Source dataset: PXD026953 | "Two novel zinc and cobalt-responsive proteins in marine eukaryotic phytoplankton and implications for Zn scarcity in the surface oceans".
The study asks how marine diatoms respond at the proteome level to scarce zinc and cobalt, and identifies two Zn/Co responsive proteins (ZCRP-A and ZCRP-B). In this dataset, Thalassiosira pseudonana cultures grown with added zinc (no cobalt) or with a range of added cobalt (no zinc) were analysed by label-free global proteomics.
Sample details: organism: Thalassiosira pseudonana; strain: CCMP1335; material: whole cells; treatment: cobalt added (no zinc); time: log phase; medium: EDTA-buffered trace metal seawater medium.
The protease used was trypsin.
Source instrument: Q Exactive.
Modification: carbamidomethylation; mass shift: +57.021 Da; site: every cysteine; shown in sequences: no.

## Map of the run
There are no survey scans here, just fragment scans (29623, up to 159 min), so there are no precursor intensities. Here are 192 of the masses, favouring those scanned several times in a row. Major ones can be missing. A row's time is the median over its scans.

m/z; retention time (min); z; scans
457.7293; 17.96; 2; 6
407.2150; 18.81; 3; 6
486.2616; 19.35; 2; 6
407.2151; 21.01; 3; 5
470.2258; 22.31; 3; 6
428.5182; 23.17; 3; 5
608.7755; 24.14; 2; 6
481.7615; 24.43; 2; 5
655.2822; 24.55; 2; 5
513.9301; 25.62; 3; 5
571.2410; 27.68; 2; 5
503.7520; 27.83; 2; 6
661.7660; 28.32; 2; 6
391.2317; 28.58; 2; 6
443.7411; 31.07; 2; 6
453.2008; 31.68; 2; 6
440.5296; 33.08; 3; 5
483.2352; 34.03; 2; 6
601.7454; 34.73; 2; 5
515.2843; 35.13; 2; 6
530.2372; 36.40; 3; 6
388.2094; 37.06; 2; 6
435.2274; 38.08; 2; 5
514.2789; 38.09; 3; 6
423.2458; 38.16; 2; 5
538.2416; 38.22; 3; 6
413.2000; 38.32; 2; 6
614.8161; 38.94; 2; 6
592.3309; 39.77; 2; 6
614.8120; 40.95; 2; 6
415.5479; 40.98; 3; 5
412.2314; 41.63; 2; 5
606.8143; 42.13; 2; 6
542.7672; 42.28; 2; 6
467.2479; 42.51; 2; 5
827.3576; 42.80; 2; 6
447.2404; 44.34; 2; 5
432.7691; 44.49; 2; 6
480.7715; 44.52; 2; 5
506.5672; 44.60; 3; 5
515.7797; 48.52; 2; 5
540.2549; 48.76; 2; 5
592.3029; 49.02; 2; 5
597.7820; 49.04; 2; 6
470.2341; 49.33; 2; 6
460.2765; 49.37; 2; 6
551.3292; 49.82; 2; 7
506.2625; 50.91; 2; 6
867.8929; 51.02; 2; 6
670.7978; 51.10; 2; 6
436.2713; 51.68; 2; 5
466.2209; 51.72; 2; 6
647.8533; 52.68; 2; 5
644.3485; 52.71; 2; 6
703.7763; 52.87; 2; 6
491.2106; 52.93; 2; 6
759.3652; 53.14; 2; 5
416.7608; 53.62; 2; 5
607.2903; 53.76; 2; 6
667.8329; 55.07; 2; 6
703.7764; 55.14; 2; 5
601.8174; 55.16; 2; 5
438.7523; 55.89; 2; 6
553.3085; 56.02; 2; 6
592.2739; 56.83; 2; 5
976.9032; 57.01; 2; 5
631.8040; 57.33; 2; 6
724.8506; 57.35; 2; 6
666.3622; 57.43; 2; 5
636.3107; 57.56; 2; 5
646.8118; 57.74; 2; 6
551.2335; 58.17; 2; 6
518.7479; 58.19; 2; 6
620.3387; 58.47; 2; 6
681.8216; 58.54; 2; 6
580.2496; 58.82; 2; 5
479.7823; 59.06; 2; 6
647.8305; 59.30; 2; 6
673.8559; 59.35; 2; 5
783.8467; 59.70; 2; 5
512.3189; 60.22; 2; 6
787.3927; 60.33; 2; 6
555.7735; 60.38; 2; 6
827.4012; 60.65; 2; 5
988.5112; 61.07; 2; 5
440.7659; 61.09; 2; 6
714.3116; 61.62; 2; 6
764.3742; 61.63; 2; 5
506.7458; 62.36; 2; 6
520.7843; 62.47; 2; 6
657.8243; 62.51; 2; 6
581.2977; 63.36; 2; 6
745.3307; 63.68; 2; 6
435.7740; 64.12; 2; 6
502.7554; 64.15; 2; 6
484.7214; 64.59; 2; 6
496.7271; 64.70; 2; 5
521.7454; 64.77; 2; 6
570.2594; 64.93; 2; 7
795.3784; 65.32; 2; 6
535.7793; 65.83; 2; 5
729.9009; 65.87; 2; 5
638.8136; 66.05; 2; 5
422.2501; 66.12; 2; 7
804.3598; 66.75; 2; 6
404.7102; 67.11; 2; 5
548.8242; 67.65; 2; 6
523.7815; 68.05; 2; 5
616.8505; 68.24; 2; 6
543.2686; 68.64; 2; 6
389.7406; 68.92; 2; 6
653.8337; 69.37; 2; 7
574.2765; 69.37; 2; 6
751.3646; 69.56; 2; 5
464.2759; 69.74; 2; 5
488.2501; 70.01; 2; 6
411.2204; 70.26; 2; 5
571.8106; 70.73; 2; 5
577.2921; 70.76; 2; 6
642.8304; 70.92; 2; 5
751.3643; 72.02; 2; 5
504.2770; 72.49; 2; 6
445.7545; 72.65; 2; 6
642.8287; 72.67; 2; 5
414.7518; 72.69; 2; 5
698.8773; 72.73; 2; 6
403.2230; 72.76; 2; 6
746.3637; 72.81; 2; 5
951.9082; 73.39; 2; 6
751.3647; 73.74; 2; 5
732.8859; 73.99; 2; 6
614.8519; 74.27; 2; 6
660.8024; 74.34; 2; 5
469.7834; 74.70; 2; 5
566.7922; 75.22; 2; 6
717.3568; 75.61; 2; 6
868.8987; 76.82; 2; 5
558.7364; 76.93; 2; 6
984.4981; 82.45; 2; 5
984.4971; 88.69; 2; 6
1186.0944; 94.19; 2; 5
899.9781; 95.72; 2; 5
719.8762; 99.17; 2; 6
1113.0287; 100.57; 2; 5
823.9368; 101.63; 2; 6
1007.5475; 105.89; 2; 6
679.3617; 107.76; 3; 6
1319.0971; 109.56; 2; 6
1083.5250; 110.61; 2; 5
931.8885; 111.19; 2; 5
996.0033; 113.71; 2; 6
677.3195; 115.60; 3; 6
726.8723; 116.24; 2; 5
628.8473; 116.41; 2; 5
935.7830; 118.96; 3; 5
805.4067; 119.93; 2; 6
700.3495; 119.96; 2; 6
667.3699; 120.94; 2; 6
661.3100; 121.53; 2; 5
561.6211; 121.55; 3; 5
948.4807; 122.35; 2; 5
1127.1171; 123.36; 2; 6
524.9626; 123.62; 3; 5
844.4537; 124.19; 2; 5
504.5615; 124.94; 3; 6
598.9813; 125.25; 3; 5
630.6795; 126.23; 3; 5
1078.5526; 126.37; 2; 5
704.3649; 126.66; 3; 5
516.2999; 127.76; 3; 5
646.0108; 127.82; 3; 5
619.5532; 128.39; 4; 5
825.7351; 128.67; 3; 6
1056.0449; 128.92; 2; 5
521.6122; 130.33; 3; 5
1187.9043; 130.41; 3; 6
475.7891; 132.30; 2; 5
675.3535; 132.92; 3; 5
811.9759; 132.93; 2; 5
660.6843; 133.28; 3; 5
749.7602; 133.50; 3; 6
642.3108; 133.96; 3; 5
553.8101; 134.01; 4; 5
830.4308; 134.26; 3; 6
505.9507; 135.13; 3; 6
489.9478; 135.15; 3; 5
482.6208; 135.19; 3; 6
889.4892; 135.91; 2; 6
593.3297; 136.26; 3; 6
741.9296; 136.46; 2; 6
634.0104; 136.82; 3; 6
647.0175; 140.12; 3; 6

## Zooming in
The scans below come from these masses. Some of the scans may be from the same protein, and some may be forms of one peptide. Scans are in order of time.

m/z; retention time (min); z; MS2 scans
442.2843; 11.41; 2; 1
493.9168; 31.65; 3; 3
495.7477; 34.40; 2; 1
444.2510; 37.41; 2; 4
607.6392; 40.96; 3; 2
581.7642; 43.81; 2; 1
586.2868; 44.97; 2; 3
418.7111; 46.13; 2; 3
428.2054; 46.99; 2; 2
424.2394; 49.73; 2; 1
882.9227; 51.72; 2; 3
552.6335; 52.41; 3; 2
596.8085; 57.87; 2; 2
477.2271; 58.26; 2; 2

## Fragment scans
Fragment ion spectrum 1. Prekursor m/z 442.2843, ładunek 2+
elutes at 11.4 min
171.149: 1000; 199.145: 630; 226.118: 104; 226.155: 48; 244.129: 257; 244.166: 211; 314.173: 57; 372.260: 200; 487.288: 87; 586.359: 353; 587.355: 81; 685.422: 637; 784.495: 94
Assignment: VVVVDKPK - high, 99%
Ion assignments: 244.166 is y2 +PK; 372.260 is y3 +K; 487.288 is y4 +D; 586.359 is y5 +V; 685.422 is y6 +V; 784.495 is y7 +V; 199.145 is b2 +VV; 226.155 is y2-H2O; 171.149 is a2; 244.129 is internal DK; 314.173 is internal VVD

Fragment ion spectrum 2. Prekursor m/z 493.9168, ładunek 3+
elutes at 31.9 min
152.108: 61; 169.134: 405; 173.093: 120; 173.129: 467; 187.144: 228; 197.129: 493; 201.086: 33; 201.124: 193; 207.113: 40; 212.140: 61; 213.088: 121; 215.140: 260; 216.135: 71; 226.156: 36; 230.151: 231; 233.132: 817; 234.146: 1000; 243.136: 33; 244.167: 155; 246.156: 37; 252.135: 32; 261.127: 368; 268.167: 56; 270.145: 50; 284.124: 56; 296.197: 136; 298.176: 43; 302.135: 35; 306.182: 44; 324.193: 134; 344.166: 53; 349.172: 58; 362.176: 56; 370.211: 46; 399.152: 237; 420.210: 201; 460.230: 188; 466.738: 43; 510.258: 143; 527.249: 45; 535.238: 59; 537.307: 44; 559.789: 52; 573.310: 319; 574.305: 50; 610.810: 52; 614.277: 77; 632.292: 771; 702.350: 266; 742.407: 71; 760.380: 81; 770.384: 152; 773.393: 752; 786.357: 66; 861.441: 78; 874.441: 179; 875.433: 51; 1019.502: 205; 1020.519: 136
Assignment: M[Oxidation]LTVSATKPDADSK - high, 99%
Ion assignments: 234.146 is y2 +SK; 349.172 is y3 +D; 420.210 is y4 +A; 535.238 is y5 +D; 632.292 is y6 +P; 760.380 is y7 +K; 861.441 is y8 +T; 466.738 is y9^2 +A; 1019.502 is y10 +S; 510.258 is y10^2; 559.789 is y11^2 +V; 261.127 is b2 +M[Oxidation]L; 362.176 is b3 +T; 216.135 is y2-H2O; 614.277 is y6-H2O; 197.129 is b2-CH4SO; 298.176 is b3-CH4SO; 344.166 is b3-H2O; 702.350 is b7-H2O; 233.132 is a2; 173.093 is internal AT; 173.129 is internal TV-CO; 187.144 is internal LT-CO; 201.124 is internal TV; 212.140 is internal TK-H2O; 213.088 is internal PD; 215.140 is internal LT; 226.156 is internal KP; 230.151 is internal TK; 284.124 is internal PDA; 399.152 is internal PDAD

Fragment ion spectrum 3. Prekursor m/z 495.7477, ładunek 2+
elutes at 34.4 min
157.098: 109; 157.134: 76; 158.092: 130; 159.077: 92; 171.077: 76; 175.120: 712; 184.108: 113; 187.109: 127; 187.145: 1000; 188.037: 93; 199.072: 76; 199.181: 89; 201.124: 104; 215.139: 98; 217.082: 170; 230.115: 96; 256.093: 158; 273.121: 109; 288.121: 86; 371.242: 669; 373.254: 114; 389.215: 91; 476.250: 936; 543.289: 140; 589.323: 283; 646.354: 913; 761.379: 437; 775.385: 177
Assignment: AGTDGISVDR - high, 99%
Ion assignments: 175.120 is y1 +R; 389.215 is y3 +VD; 476.250 is y4 +S; 589.323 is y5 +I; 646.354 is y6 +G; 761.379 is y7 +D; 230.115 is b3 +AGT; 158.092 is y1-NH3; 273.121 is y2-NH3; 159.077 is internal GT; 187.109 is internal SV; 199.072 is internal TD-H2O; 201.124 is internal IS; 217.082 is internal TD

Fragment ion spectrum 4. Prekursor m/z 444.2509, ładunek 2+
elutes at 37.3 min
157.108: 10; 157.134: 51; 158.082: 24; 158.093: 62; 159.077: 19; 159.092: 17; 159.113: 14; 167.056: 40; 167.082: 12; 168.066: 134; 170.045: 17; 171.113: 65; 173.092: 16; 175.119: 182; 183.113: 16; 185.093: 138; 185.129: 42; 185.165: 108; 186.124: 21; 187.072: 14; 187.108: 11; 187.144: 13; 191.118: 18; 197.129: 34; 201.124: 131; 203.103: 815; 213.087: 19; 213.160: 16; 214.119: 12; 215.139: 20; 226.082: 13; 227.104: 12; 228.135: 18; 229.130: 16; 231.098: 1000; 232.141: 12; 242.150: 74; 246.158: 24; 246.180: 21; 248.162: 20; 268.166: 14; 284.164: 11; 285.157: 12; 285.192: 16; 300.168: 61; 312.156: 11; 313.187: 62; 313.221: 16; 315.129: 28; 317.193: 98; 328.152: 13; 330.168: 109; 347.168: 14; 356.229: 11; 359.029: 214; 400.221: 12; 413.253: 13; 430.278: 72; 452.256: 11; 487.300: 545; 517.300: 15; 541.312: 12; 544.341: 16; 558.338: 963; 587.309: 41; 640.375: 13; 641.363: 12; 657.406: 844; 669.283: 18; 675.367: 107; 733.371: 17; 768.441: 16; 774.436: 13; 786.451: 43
Assignment: TEVAGLAAR - high, 99%
Ion assignments: 175.119 is y1 +R; 246.158 is y2 +A; 317.193 is y3 +A; 430.278 is y4 +L; 487.300 is y5 +G; 558.338 is y6 +A; 657.406 is y7 +V; 786.451 is y8 +E; 231.098 is b2 +TE; 330.168 is b3 +V; 157.108 is y1-H2O; 158.093 is y1-NH3; 229.130 is y2-NH3; 300.168 is y3-NH3; 413.253 is y4-NH3; 541.312 is y6-NH3; 640.375 is y7-NH3; 768.441 is y8-H2O; 213.087 is b2-H2O; 312.156 is b3-H2O; 203.103 is a2; 157.134 is internal LA-CO; 171.113 is internal VA; 185.129 is internal LA; 228.135 is internal VAG; 242.150 is internal AGL; 313.187 is internal AGLA

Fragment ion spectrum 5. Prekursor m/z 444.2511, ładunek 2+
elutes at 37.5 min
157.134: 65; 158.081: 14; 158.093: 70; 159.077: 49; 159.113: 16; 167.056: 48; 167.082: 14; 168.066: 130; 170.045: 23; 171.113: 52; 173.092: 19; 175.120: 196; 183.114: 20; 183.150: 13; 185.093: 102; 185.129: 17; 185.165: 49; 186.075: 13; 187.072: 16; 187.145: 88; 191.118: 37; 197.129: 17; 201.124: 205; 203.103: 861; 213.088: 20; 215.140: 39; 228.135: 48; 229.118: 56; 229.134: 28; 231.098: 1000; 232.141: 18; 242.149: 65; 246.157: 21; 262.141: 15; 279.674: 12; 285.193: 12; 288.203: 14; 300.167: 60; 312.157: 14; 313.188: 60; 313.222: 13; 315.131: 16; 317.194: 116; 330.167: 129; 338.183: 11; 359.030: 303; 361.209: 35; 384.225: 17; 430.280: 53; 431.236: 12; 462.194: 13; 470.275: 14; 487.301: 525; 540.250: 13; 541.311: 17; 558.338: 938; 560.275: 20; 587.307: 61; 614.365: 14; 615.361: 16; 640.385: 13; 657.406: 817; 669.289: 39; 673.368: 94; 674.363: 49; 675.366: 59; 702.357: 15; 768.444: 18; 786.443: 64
The same precursor as scan 4 and at about the same time. Recurring here: scan 4's y1, y2, y3, y4, y5, y6, y7 and y8.
Assignment: TEVAGLAAR - high, 99%
Ion assignments: 175.120 is y1 +R; 246.157 is y2 +A; 317.194 is y3 +A; 430.280 is y4 +L; 487.301 is y5 +G; 558.338 is y6 +A; 279.674 is y6^2; 657.406 is y7 +V; 786.443 is y8 +E; 231.098 is b2 +TE; 330.167 is b3 +V; 158.093 is y1-NH3; 300.167 is y3-NH3; 470.275 is y5-NH3; 541.311 is y6-NH3; 640.385 is y7-NH3; 768.444 is y8-H2O; 213.088 is b2-H2O; 312.157 is b3-H2O; 203.103 is a2; 157.134 is internal LA-CO; 171.113 is internal VA; 185.129 is internal LA; 201.124 is internal EV-CO; 228.135 is internal VAG; 229.118 is internal EV; 242.149 is internal AGL; 313.188 is internal AGLA

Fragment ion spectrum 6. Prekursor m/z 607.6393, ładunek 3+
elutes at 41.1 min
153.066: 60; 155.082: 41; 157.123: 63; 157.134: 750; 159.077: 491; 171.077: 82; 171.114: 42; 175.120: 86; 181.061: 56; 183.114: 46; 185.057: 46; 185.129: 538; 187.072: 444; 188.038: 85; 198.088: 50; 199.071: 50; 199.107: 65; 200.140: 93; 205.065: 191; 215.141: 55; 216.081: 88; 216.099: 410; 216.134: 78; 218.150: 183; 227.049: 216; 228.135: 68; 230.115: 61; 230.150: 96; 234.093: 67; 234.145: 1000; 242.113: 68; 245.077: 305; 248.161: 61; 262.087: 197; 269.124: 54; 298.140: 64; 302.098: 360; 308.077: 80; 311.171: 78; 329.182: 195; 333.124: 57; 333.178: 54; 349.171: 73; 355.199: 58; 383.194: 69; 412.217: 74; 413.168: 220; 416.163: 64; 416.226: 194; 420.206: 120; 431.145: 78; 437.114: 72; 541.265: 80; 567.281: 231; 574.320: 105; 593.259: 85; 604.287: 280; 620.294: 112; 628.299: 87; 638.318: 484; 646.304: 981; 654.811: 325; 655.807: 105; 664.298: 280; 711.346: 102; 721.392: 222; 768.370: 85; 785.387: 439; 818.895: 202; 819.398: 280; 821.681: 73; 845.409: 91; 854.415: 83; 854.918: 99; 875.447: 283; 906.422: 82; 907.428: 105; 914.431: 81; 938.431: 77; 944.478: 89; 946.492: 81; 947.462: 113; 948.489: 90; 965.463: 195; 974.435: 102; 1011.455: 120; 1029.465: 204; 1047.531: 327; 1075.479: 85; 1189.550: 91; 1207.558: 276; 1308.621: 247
Assignment: LATNLTCTATKPEADSK - high, 99%
Ion assignments: 234.145 is y2 +SK; 349.171 is y3 +D; 420.206 is y4 +A; 646.304 is y6 +PE; 946.492 is y9 +ATK; 1207.558 is y11 +CT; 604.287 is y11^2; 1308.621 is y12 +T; 654.811 is y12^2; 711.346 is y13^2 +L; 768.370 is y14^2 +N; 818.895 is y15^2 +T; 854.415 is y16^2 +A; 185.129 is b2 +LA; 875.447 is b8; 1047.531 is b10 +AT; 216.134 is y2-H2O; 628.299 is y6-H2O; 1189.550 is y11-H2O; 845.409 is y16-H2O^2; 383.194 is b4-NH3; 785.387 is b15-H2O^2; 157.134 is a2; 198.088 is internal TN-H2O; 200.140 is internal NL-CO; 215.141 is internal LT; 216.099 is internal TN; 228.135 is internal NL; 230.150 is internal TK; 234.093 is internal TC-CO; 262.087 is internal TC; 298.140 is internal PEA; 311.171 is internal TNL-H2O; 329.182 is internal TNL; 333.124 is internal CTA; 355.199 is internal KPE; 413.168 is internal PEAD; 819.398 is y15^2 isotope; 854.918 is y16^2 isotope
Likely co-fragmented peptide: DADEFATM[Oxidation]ATK (2+), giving 187.072 is b2; 248.161 is y2; 302.098 is b3; 567.281 is y5; 638.318 is y6; 914.431 is y8

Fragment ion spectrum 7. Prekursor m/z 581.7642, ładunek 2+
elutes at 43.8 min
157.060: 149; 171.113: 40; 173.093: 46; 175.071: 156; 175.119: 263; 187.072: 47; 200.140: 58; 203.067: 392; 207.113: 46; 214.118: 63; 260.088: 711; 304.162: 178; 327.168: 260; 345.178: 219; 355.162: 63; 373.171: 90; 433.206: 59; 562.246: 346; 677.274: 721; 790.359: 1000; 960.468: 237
Assignment: SDGLIDEEER - high, 99%
Ion assignments: 175.119 is y1 +R; 304.162 is y2 +E; 433.206 is y3 +E; 562.246 is y4 +E; 677.274 is y5 +D; 790.359 is y6 +I; 960.468 is y8 +GL; 203.067 is b2 +SD; 260.088 is b3 +G; 373.171 is b4 +L; 355.162 is b4-H2O; 175.071 is a2; 345.178 is a4; 171.113 is internal GL

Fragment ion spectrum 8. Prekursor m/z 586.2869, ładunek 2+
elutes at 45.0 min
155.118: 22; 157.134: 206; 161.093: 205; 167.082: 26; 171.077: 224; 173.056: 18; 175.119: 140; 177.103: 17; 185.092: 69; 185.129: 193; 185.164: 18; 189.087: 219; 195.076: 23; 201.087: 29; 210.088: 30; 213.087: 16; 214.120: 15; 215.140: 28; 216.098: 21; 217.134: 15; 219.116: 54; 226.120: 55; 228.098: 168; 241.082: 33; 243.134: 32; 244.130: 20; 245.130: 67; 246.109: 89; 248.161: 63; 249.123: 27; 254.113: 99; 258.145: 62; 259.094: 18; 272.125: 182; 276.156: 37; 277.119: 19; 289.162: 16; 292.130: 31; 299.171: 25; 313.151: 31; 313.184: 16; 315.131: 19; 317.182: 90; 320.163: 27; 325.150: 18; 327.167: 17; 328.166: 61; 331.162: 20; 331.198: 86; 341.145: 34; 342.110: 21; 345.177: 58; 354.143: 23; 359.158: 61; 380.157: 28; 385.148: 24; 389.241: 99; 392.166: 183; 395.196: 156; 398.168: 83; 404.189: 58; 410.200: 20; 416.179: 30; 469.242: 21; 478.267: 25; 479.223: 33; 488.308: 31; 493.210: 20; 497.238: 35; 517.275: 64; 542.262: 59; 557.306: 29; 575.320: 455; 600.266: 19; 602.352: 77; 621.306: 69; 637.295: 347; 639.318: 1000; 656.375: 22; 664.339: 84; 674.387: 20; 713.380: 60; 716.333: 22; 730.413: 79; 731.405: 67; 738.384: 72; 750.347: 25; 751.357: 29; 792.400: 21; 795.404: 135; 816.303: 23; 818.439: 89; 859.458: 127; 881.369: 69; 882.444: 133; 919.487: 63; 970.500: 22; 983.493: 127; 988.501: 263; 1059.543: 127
Assignment: STTSGVPFM[Oxidation]TK - high, 99%
Ion assignments: 248.161 is y2 +TK; 395.196 is y3 +M[Oxidation]; 542.262 is y4 +F; 639.318 is y5 +P; 320.163 is y5^2; 738.384 is y6 +V; 795.404 is y7 +G; 882.444 is y8 +S; 983.493 is y9 +T; 189.087 is b2 +ST; 331.198 is y3-CH4SO; 478.267 is y4-CH4SO; 575.320 is y5-CH4SO; 621.306 is y5-H2O; 674.387 is y6-CH4SO; 731.405 is y7-CH4SO; 818.439 is y8-CH4SO; 919.487 is y9-CH4SO; 171.077 is b2-H2O; 272.125 is b3-H2O; 359.158 is b4-H2O; 416.179 is b5-H2O; 161.093 is a2; 226.120 is internal SGV-H2O; 228.098 is internal TSG-H2O; 244.130 is internal SGV; 246.109 is internal TSG; 345.177 is internal TSGV; 392.166 is internal PFM[Oxidation]; 493.210 is internal PFM[Oxidation]T
Likely co-fragmented peptide: LAEEQNVLEK (2+), giving 185.129 is b2; 276.156 is y2; 389.241 is y3; 488.308 is y4; 602.352 is y5; 730.413 is y6; 859.458 is y7; 988.501 is y8

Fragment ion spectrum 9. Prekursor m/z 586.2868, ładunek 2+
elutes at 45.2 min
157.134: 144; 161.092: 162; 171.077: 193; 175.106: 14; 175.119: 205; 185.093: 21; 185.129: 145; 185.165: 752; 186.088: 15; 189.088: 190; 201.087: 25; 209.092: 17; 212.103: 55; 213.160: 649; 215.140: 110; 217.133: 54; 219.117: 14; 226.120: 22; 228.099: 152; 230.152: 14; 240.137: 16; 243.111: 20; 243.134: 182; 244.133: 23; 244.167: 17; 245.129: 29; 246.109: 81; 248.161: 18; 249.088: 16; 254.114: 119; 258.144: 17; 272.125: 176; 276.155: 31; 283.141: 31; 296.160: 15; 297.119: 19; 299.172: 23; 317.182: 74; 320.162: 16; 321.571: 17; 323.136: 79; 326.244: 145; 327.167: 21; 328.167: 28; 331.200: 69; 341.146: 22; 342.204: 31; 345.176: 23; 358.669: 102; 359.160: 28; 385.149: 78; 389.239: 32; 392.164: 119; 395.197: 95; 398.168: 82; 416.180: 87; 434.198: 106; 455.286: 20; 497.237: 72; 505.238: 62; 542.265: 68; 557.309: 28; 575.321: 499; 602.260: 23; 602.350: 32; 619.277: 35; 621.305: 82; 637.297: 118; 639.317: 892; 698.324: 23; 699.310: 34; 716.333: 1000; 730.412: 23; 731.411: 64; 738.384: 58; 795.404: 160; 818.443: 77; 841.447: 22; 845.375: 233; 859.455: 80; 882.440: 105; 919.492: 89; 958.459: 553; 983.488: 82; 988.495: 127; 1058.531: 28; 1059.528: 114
The same precursor as scan 8 and at about the same time. The peaks in common include that scan's y3, y4, y5, y5^2, y6, y7, y8 and y9.
Assignment: STTSGVPFM[Oxidation]TK - high, 99%
Ion assignments: 248.161 is y2 +TK; 395.197 is y3 +M[Oxidation]; 542.265 is y4 +F; 639.317 is y5 +P; 320.162 is y5^2; 738.384 is y6 +V; 795.404 is y7 +G; 882.440 is y8 +S; 983.488 is y9 +T; 189.088 is b2 +ST; 230.152 is y2-H2O; 331.200 is y3-CH4SO; 575.321 is y5-CH4SO; 621.305 is y5-H2O; 731.411 is y7-CH4SO; 818.443 is y8-CH4SO; 919.492 is y9-CH4SO; 171.077 is b2-H2O; 272.125 is b3-H2O; 359.160 is b4-H2O; 416.180 is b5-H2O; 161.092 is a2; 228.099 is internal TSG-H2O; 246.109 is internal TSG; 345.176 is internal TSGV; 392.164 is internal PFM[Oxidation]
Likely co-fragmented peptide: LAEEQNVLEK (2+), giving 185.129 is b2; 276.155 is y2; 389.239 is y3; 602.350 is y5; 730.412 is y6; 859.455 is y7; 988.495 is y8; 1059.528 is y9

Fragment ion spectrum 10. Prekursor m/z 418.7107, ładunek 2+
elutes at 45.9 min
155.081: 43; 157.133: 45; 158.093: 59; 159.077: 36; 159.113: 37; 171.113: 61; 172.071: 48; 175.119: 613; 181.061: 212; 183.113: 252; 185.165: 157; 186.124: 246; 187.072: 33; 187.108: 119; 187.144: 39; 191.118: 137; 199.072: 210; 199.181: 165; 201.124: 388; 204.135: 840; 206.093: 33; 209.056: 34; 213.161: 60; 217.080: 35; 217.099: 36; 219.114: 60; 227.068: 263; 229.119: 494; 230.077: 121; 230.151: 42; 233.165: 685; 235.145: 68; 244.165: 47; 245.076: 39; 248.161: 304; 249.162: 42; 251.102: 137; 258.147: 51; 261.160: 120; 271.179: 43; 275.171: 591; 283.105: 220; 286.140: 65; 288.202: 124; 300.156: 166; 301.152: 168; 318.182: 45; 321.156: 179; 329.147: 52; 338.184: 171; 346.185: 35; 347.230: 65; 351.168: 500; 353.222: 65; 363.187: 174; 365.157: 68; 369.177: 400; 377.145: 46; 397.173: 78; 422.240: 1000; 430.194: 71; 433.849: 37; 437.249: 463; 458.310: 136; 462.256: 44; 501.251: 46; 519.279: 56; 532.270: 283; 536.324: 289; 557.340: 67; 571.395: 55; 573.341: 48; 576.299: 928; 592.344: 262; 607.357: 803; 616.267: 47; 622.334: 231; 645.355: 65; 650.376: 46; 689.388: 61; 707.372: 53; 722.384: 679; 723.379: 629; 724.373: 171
Assignment: EDGIFAGK - fairly high, 95%
Ion assignments: 204.135 is y2 +GK; 275.171 is y3 +A; 422.240 is y4 +F; 592.344 is y6 +GI; 707.372 is y7 +D; 245.076 is b2 +ED; 186.124 is y2-H2O; 187.108 is y2-NH3; 258.147 is y3-NH3; 227.068 is b2-H2O; 397.173 is b4-H2O; 217.080 is a2; 286.140 is internal DGI; 318.182 is internal GIF

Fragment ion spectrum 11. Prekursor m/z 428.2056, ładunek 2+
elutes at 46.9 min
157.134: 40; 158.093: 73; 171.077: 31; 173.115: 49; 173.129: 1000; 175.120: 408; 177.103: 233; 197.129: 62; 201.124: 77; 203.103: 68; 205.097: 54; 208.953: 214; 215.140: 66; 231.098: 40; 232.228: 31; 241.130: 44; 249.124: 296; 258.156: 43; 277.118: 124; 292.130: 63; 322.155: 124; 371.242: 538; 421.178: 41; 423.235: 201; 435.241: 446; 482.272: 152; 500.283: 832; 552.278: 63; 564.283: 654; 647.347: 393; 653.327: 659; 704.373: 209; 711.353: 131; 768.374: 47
Assignment: SGFEIM[Oxidation]R - high, 99%
Ion assignments: 175.120 is y1 +R; 322.155 is y2 +M[Oxidation]; 435.241 is y3 +I; 564.283 is y4 +E; 711.353 is y5 +F; 768.374 is y6 +G; 292.130 is b3 +SGF; 158.093 is y1-NH3; 258.156 is y2-CH4SO; 371.242 is y3-CH4SO; 500.283 is y4-CH4SO; 704.373 is y6-CH4SO

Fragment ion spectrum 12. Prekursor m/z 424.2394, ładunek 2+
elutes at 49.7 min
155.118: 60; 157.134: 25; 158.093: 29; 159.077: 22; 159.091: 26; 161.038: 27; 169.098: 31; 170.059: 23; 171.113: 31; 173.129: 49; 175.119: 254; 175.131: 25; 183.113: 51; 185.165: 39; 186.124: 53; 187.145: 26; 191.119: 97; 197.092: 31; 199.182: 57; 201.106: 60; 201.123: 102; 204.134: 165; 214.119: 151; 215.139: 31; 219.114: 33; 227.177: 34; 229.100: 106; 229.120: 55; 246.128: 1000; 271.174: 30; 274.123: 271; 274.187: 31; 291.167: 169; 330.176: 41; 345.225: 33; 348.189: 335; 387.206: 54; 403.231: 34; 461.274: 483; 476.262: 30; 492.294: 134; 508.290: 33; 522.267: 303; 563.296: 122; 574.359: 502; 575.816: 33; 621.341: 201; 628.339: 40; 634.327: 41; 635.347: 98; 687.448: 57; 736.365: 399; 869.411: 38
Assignment: CLILGSGK - high, 99%
Ion assignments: 204.134 is y2 +GK; 291.167 is y3 +S; 348.189 is y4 +G; 461.274 is y5 +L; 574.359 is y6 +I; 687.448 is y7 +L; 274.123 is b2 +CL; 387.206 is b3 +I; 186.124 is y2-H2O; 330.176 is y4-H2O; 246.128 is a2; 171.113 is internal LG; 199.182 is internal LI-CO; 227.177 is internal LI

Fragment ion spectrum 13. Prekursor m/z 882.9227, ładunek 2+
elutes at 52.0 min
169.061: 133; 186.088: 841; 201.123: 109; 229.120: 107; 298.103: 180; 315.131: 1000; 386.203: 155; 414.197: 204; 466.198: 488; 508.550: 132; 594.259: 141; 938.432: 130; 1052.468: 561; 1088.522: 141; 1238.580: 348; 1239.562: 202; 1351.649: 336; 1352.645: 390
Assignment: GQEVLSVNGTSVQGM[Oxidation]DK - high, 99%
Ion assignments: 466.198 is y4; 594.259 is y5 +Q; 938.432 is y9; 1052.468 is y10 +N; 1238.580 is y12 +SV; 1351.649 is y13 +L; 186.088 is b2 +GQ; 315.131 is b3 +E; 414.197 is b4 +V; 169.061 is b2-NH3; 298.103 is b3-NH3; 386.203 is a4; 201.123 is internal LS; 229.120 is internal EV; 1352.645 is y13 isotope

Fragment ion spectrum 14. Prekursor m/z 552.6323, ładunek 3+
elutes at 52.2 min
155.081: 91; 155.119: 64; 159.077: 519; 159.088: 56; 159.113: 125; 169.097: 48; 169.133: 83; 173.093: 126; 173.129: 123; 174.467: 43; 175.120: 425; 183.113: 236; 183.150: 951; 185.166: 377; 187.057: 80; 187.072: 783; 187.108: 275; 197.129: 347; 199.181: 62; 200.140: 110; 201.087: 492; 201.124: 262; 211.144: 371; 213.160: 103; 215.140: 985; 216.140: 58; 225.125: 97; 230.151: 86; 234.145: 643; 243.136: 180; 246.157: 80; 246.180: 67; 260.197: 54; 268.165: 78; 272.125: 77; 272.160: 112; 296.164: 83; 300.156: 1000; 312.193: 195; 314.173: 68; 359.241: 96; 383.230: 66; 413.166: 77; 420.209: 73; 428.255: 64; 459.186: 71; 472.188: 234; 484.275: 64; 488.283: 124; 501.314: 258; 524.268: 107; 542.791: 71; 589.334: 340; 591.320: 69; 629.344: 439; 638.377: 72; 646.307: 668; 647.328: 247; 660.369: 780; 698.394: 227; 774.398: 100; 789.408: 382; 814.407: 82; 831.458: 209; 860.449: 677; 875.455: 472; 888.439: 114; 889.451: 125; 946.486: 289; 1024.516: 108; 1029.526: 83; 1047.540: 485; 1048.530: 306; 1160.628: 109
Assignment: GEIVPITATKPEADSK - high, 99%
Ion assignments: 234.145 is y2 +SK; 420.209 is y4 +AD; 646.307 is y6 +PE; 774.398 is y7 +K; 875.455 is y8 +T; 946.486 is y9 +A; 1047.540 is y10 +T; 524.268 is y10^2; 1160.628 is y11 +I; 629.344 is y12^2 +P; 187.072 is b2 +GE; 300.156 is b3 +I; 1029.526 is y10-H2O; 159.077 is a2; 272.160 is a3; 312.193 is internal PIT; 383.230 is internal PITA; 413.166 is internal PEAD; 484.275 is internal PITAT

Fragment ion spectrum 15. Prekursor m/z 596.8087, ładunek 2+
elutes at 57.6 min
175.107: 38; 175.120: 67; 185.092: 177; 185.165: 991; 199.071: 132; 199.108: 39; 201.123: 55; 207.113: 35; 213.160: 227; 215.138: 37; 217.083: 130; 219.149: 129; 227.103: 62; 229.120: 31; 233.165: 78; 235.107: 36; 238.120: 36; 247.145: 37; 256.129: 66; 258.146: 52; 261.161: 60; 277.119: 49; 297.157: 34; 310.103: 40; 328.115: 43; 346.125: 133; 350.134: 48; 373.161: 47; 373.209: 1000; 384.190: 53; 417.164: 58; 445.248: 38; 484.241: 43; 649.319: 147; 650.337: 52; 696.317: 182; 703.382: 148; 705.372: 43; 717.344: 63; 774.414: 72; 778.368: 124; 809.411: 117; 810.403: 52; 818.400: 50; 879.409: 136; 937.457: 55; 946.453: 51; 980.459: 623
Assignment: VITTEFEPEK - high, 99%
Ion assignments: 373.209 is y3 +PEK; 649.319 is y5 +FE; 778.368 is y6 +E; 879.409 is y7 +T; 980.459 is y8 +T; 213.160 is b2 +VI; 258.146 is y2-H2O; 484.241 is y4-H2O; 185.165 is a2; 199.108 is internal EP-CO; 215.138 is internal IT; 227.103 is internal EP; 277.119 is internal EF

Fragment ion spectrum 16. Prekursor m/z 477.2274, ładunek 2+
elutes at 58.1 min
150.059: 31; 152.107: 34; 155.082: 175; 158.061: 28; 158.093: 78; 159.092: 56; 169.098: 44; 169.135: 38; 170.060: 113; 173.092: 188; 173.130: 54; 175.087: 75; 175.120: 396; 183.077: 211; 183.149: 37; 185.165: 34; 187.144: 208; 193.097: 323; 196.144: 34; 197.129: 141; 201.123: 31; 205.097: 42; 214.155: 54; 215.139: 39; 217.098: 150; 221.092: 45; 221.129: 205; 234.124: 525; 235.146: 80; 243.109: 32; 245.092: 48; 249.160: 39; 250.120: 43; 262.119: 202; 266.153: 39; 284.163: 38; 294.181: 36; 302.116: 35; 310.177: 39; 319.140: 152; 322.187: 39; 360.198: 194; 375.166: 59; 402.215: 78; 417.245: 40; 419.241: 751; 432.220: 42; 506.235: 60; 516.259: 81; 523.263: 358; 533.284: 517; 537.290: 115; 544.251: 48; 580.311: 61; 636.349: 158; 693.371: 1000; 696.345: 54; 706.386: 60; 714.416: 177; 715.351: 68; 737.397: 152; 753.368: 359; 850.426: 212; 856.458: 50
Assignment: EAGYNPFR - high, 99%
Ion assignments: 175.120 is y1 +R; 322.187 is y2 +F; 419.241 is y3 +P; 533.284 is y4 +N; 696.345 is y5 +Y; 753.368 is y6 +G; 158.093 is y1-NH3; 402.215 is y3-NH3; 516.259 is y4-NH3; 183.077 is b2-H2O; 173.092 is a2; 375.166 is internal YNP

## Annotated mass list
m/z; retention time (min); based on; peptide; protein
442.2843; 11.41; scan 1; VVVVDKPK; PDZ domain-containing protein (B8BWS4)
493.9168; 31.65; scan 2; M[Oxidation]LTVSATKPDADSK; PDZ domain-containing protein (B8BWS4)
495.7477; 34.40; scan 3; AGTDGISVDR; Uncharacterized protein (B8BR65)
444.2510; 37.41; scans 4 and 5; TEVAGLAAR; PDZ domain-containing protein (B8BWS4)
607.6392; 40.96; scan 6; LATNLTCTATKPEADSK; PDZ domain-containing protein (B8BWS4)
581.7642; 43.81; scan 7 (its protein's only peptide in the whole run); SDGLIDEEER; Methyltransferase type 11 domain-containing protein (B8LDH1) (rests on one peptide)
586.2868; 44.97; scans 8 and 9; STTSGVPFM[Oxidation]TK; Glutamate dehydrogenase (B8C1E2)
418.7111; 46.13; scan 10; EDGIFAGK; PDZ domain-containing protein (B8BWS4)
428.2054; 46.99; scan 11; SGFEIM[Oxidation]R; PDZ domain-containing protein (B8BWS4)
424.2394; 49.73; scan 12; CLILGSGK; Glutamate dehydrogenase (B8C1E2)
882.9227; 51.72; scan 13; GQEVLSVNGTSVQGM[Oxidation]DK; PDZ domain-containing protein (B8BWS4)
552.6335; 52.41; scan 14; GEIVPITATKPEADSK; PDZ domain-containing protein (B8BWS4)
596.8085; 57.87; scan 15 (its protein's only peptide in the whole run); VITTEFEPEK; Thioredoxin domain-containing protein (B8BVM3) (rests on one peptide)
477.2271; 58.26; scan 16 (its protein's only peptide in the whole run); EAGYNPFR; Uncharacterized protein (B8CFP6) (rests on one peptide)

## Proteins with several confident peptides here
- Scans 1, 2, 4, 5, 6, 10, 11, 13 and 14: 8 peptides of PDZ domain-containing protein (THAPSDRAFT_21595, B8BWS4, Thalassiosira pseudonana). These scans cover residues 477-490, 729-736, 741-757, 788-804, 834-849, 960-967, 970-976 and 1087-1095 of its 1129 residues.
- Scans 8, 9 and 12: 2 peptides of Glutamate dehydrogenase (GDH_2, B8C1E2, Thalassiosira pseudonana). These scans cover residues 261-271 and 301-308 of its 504 residues.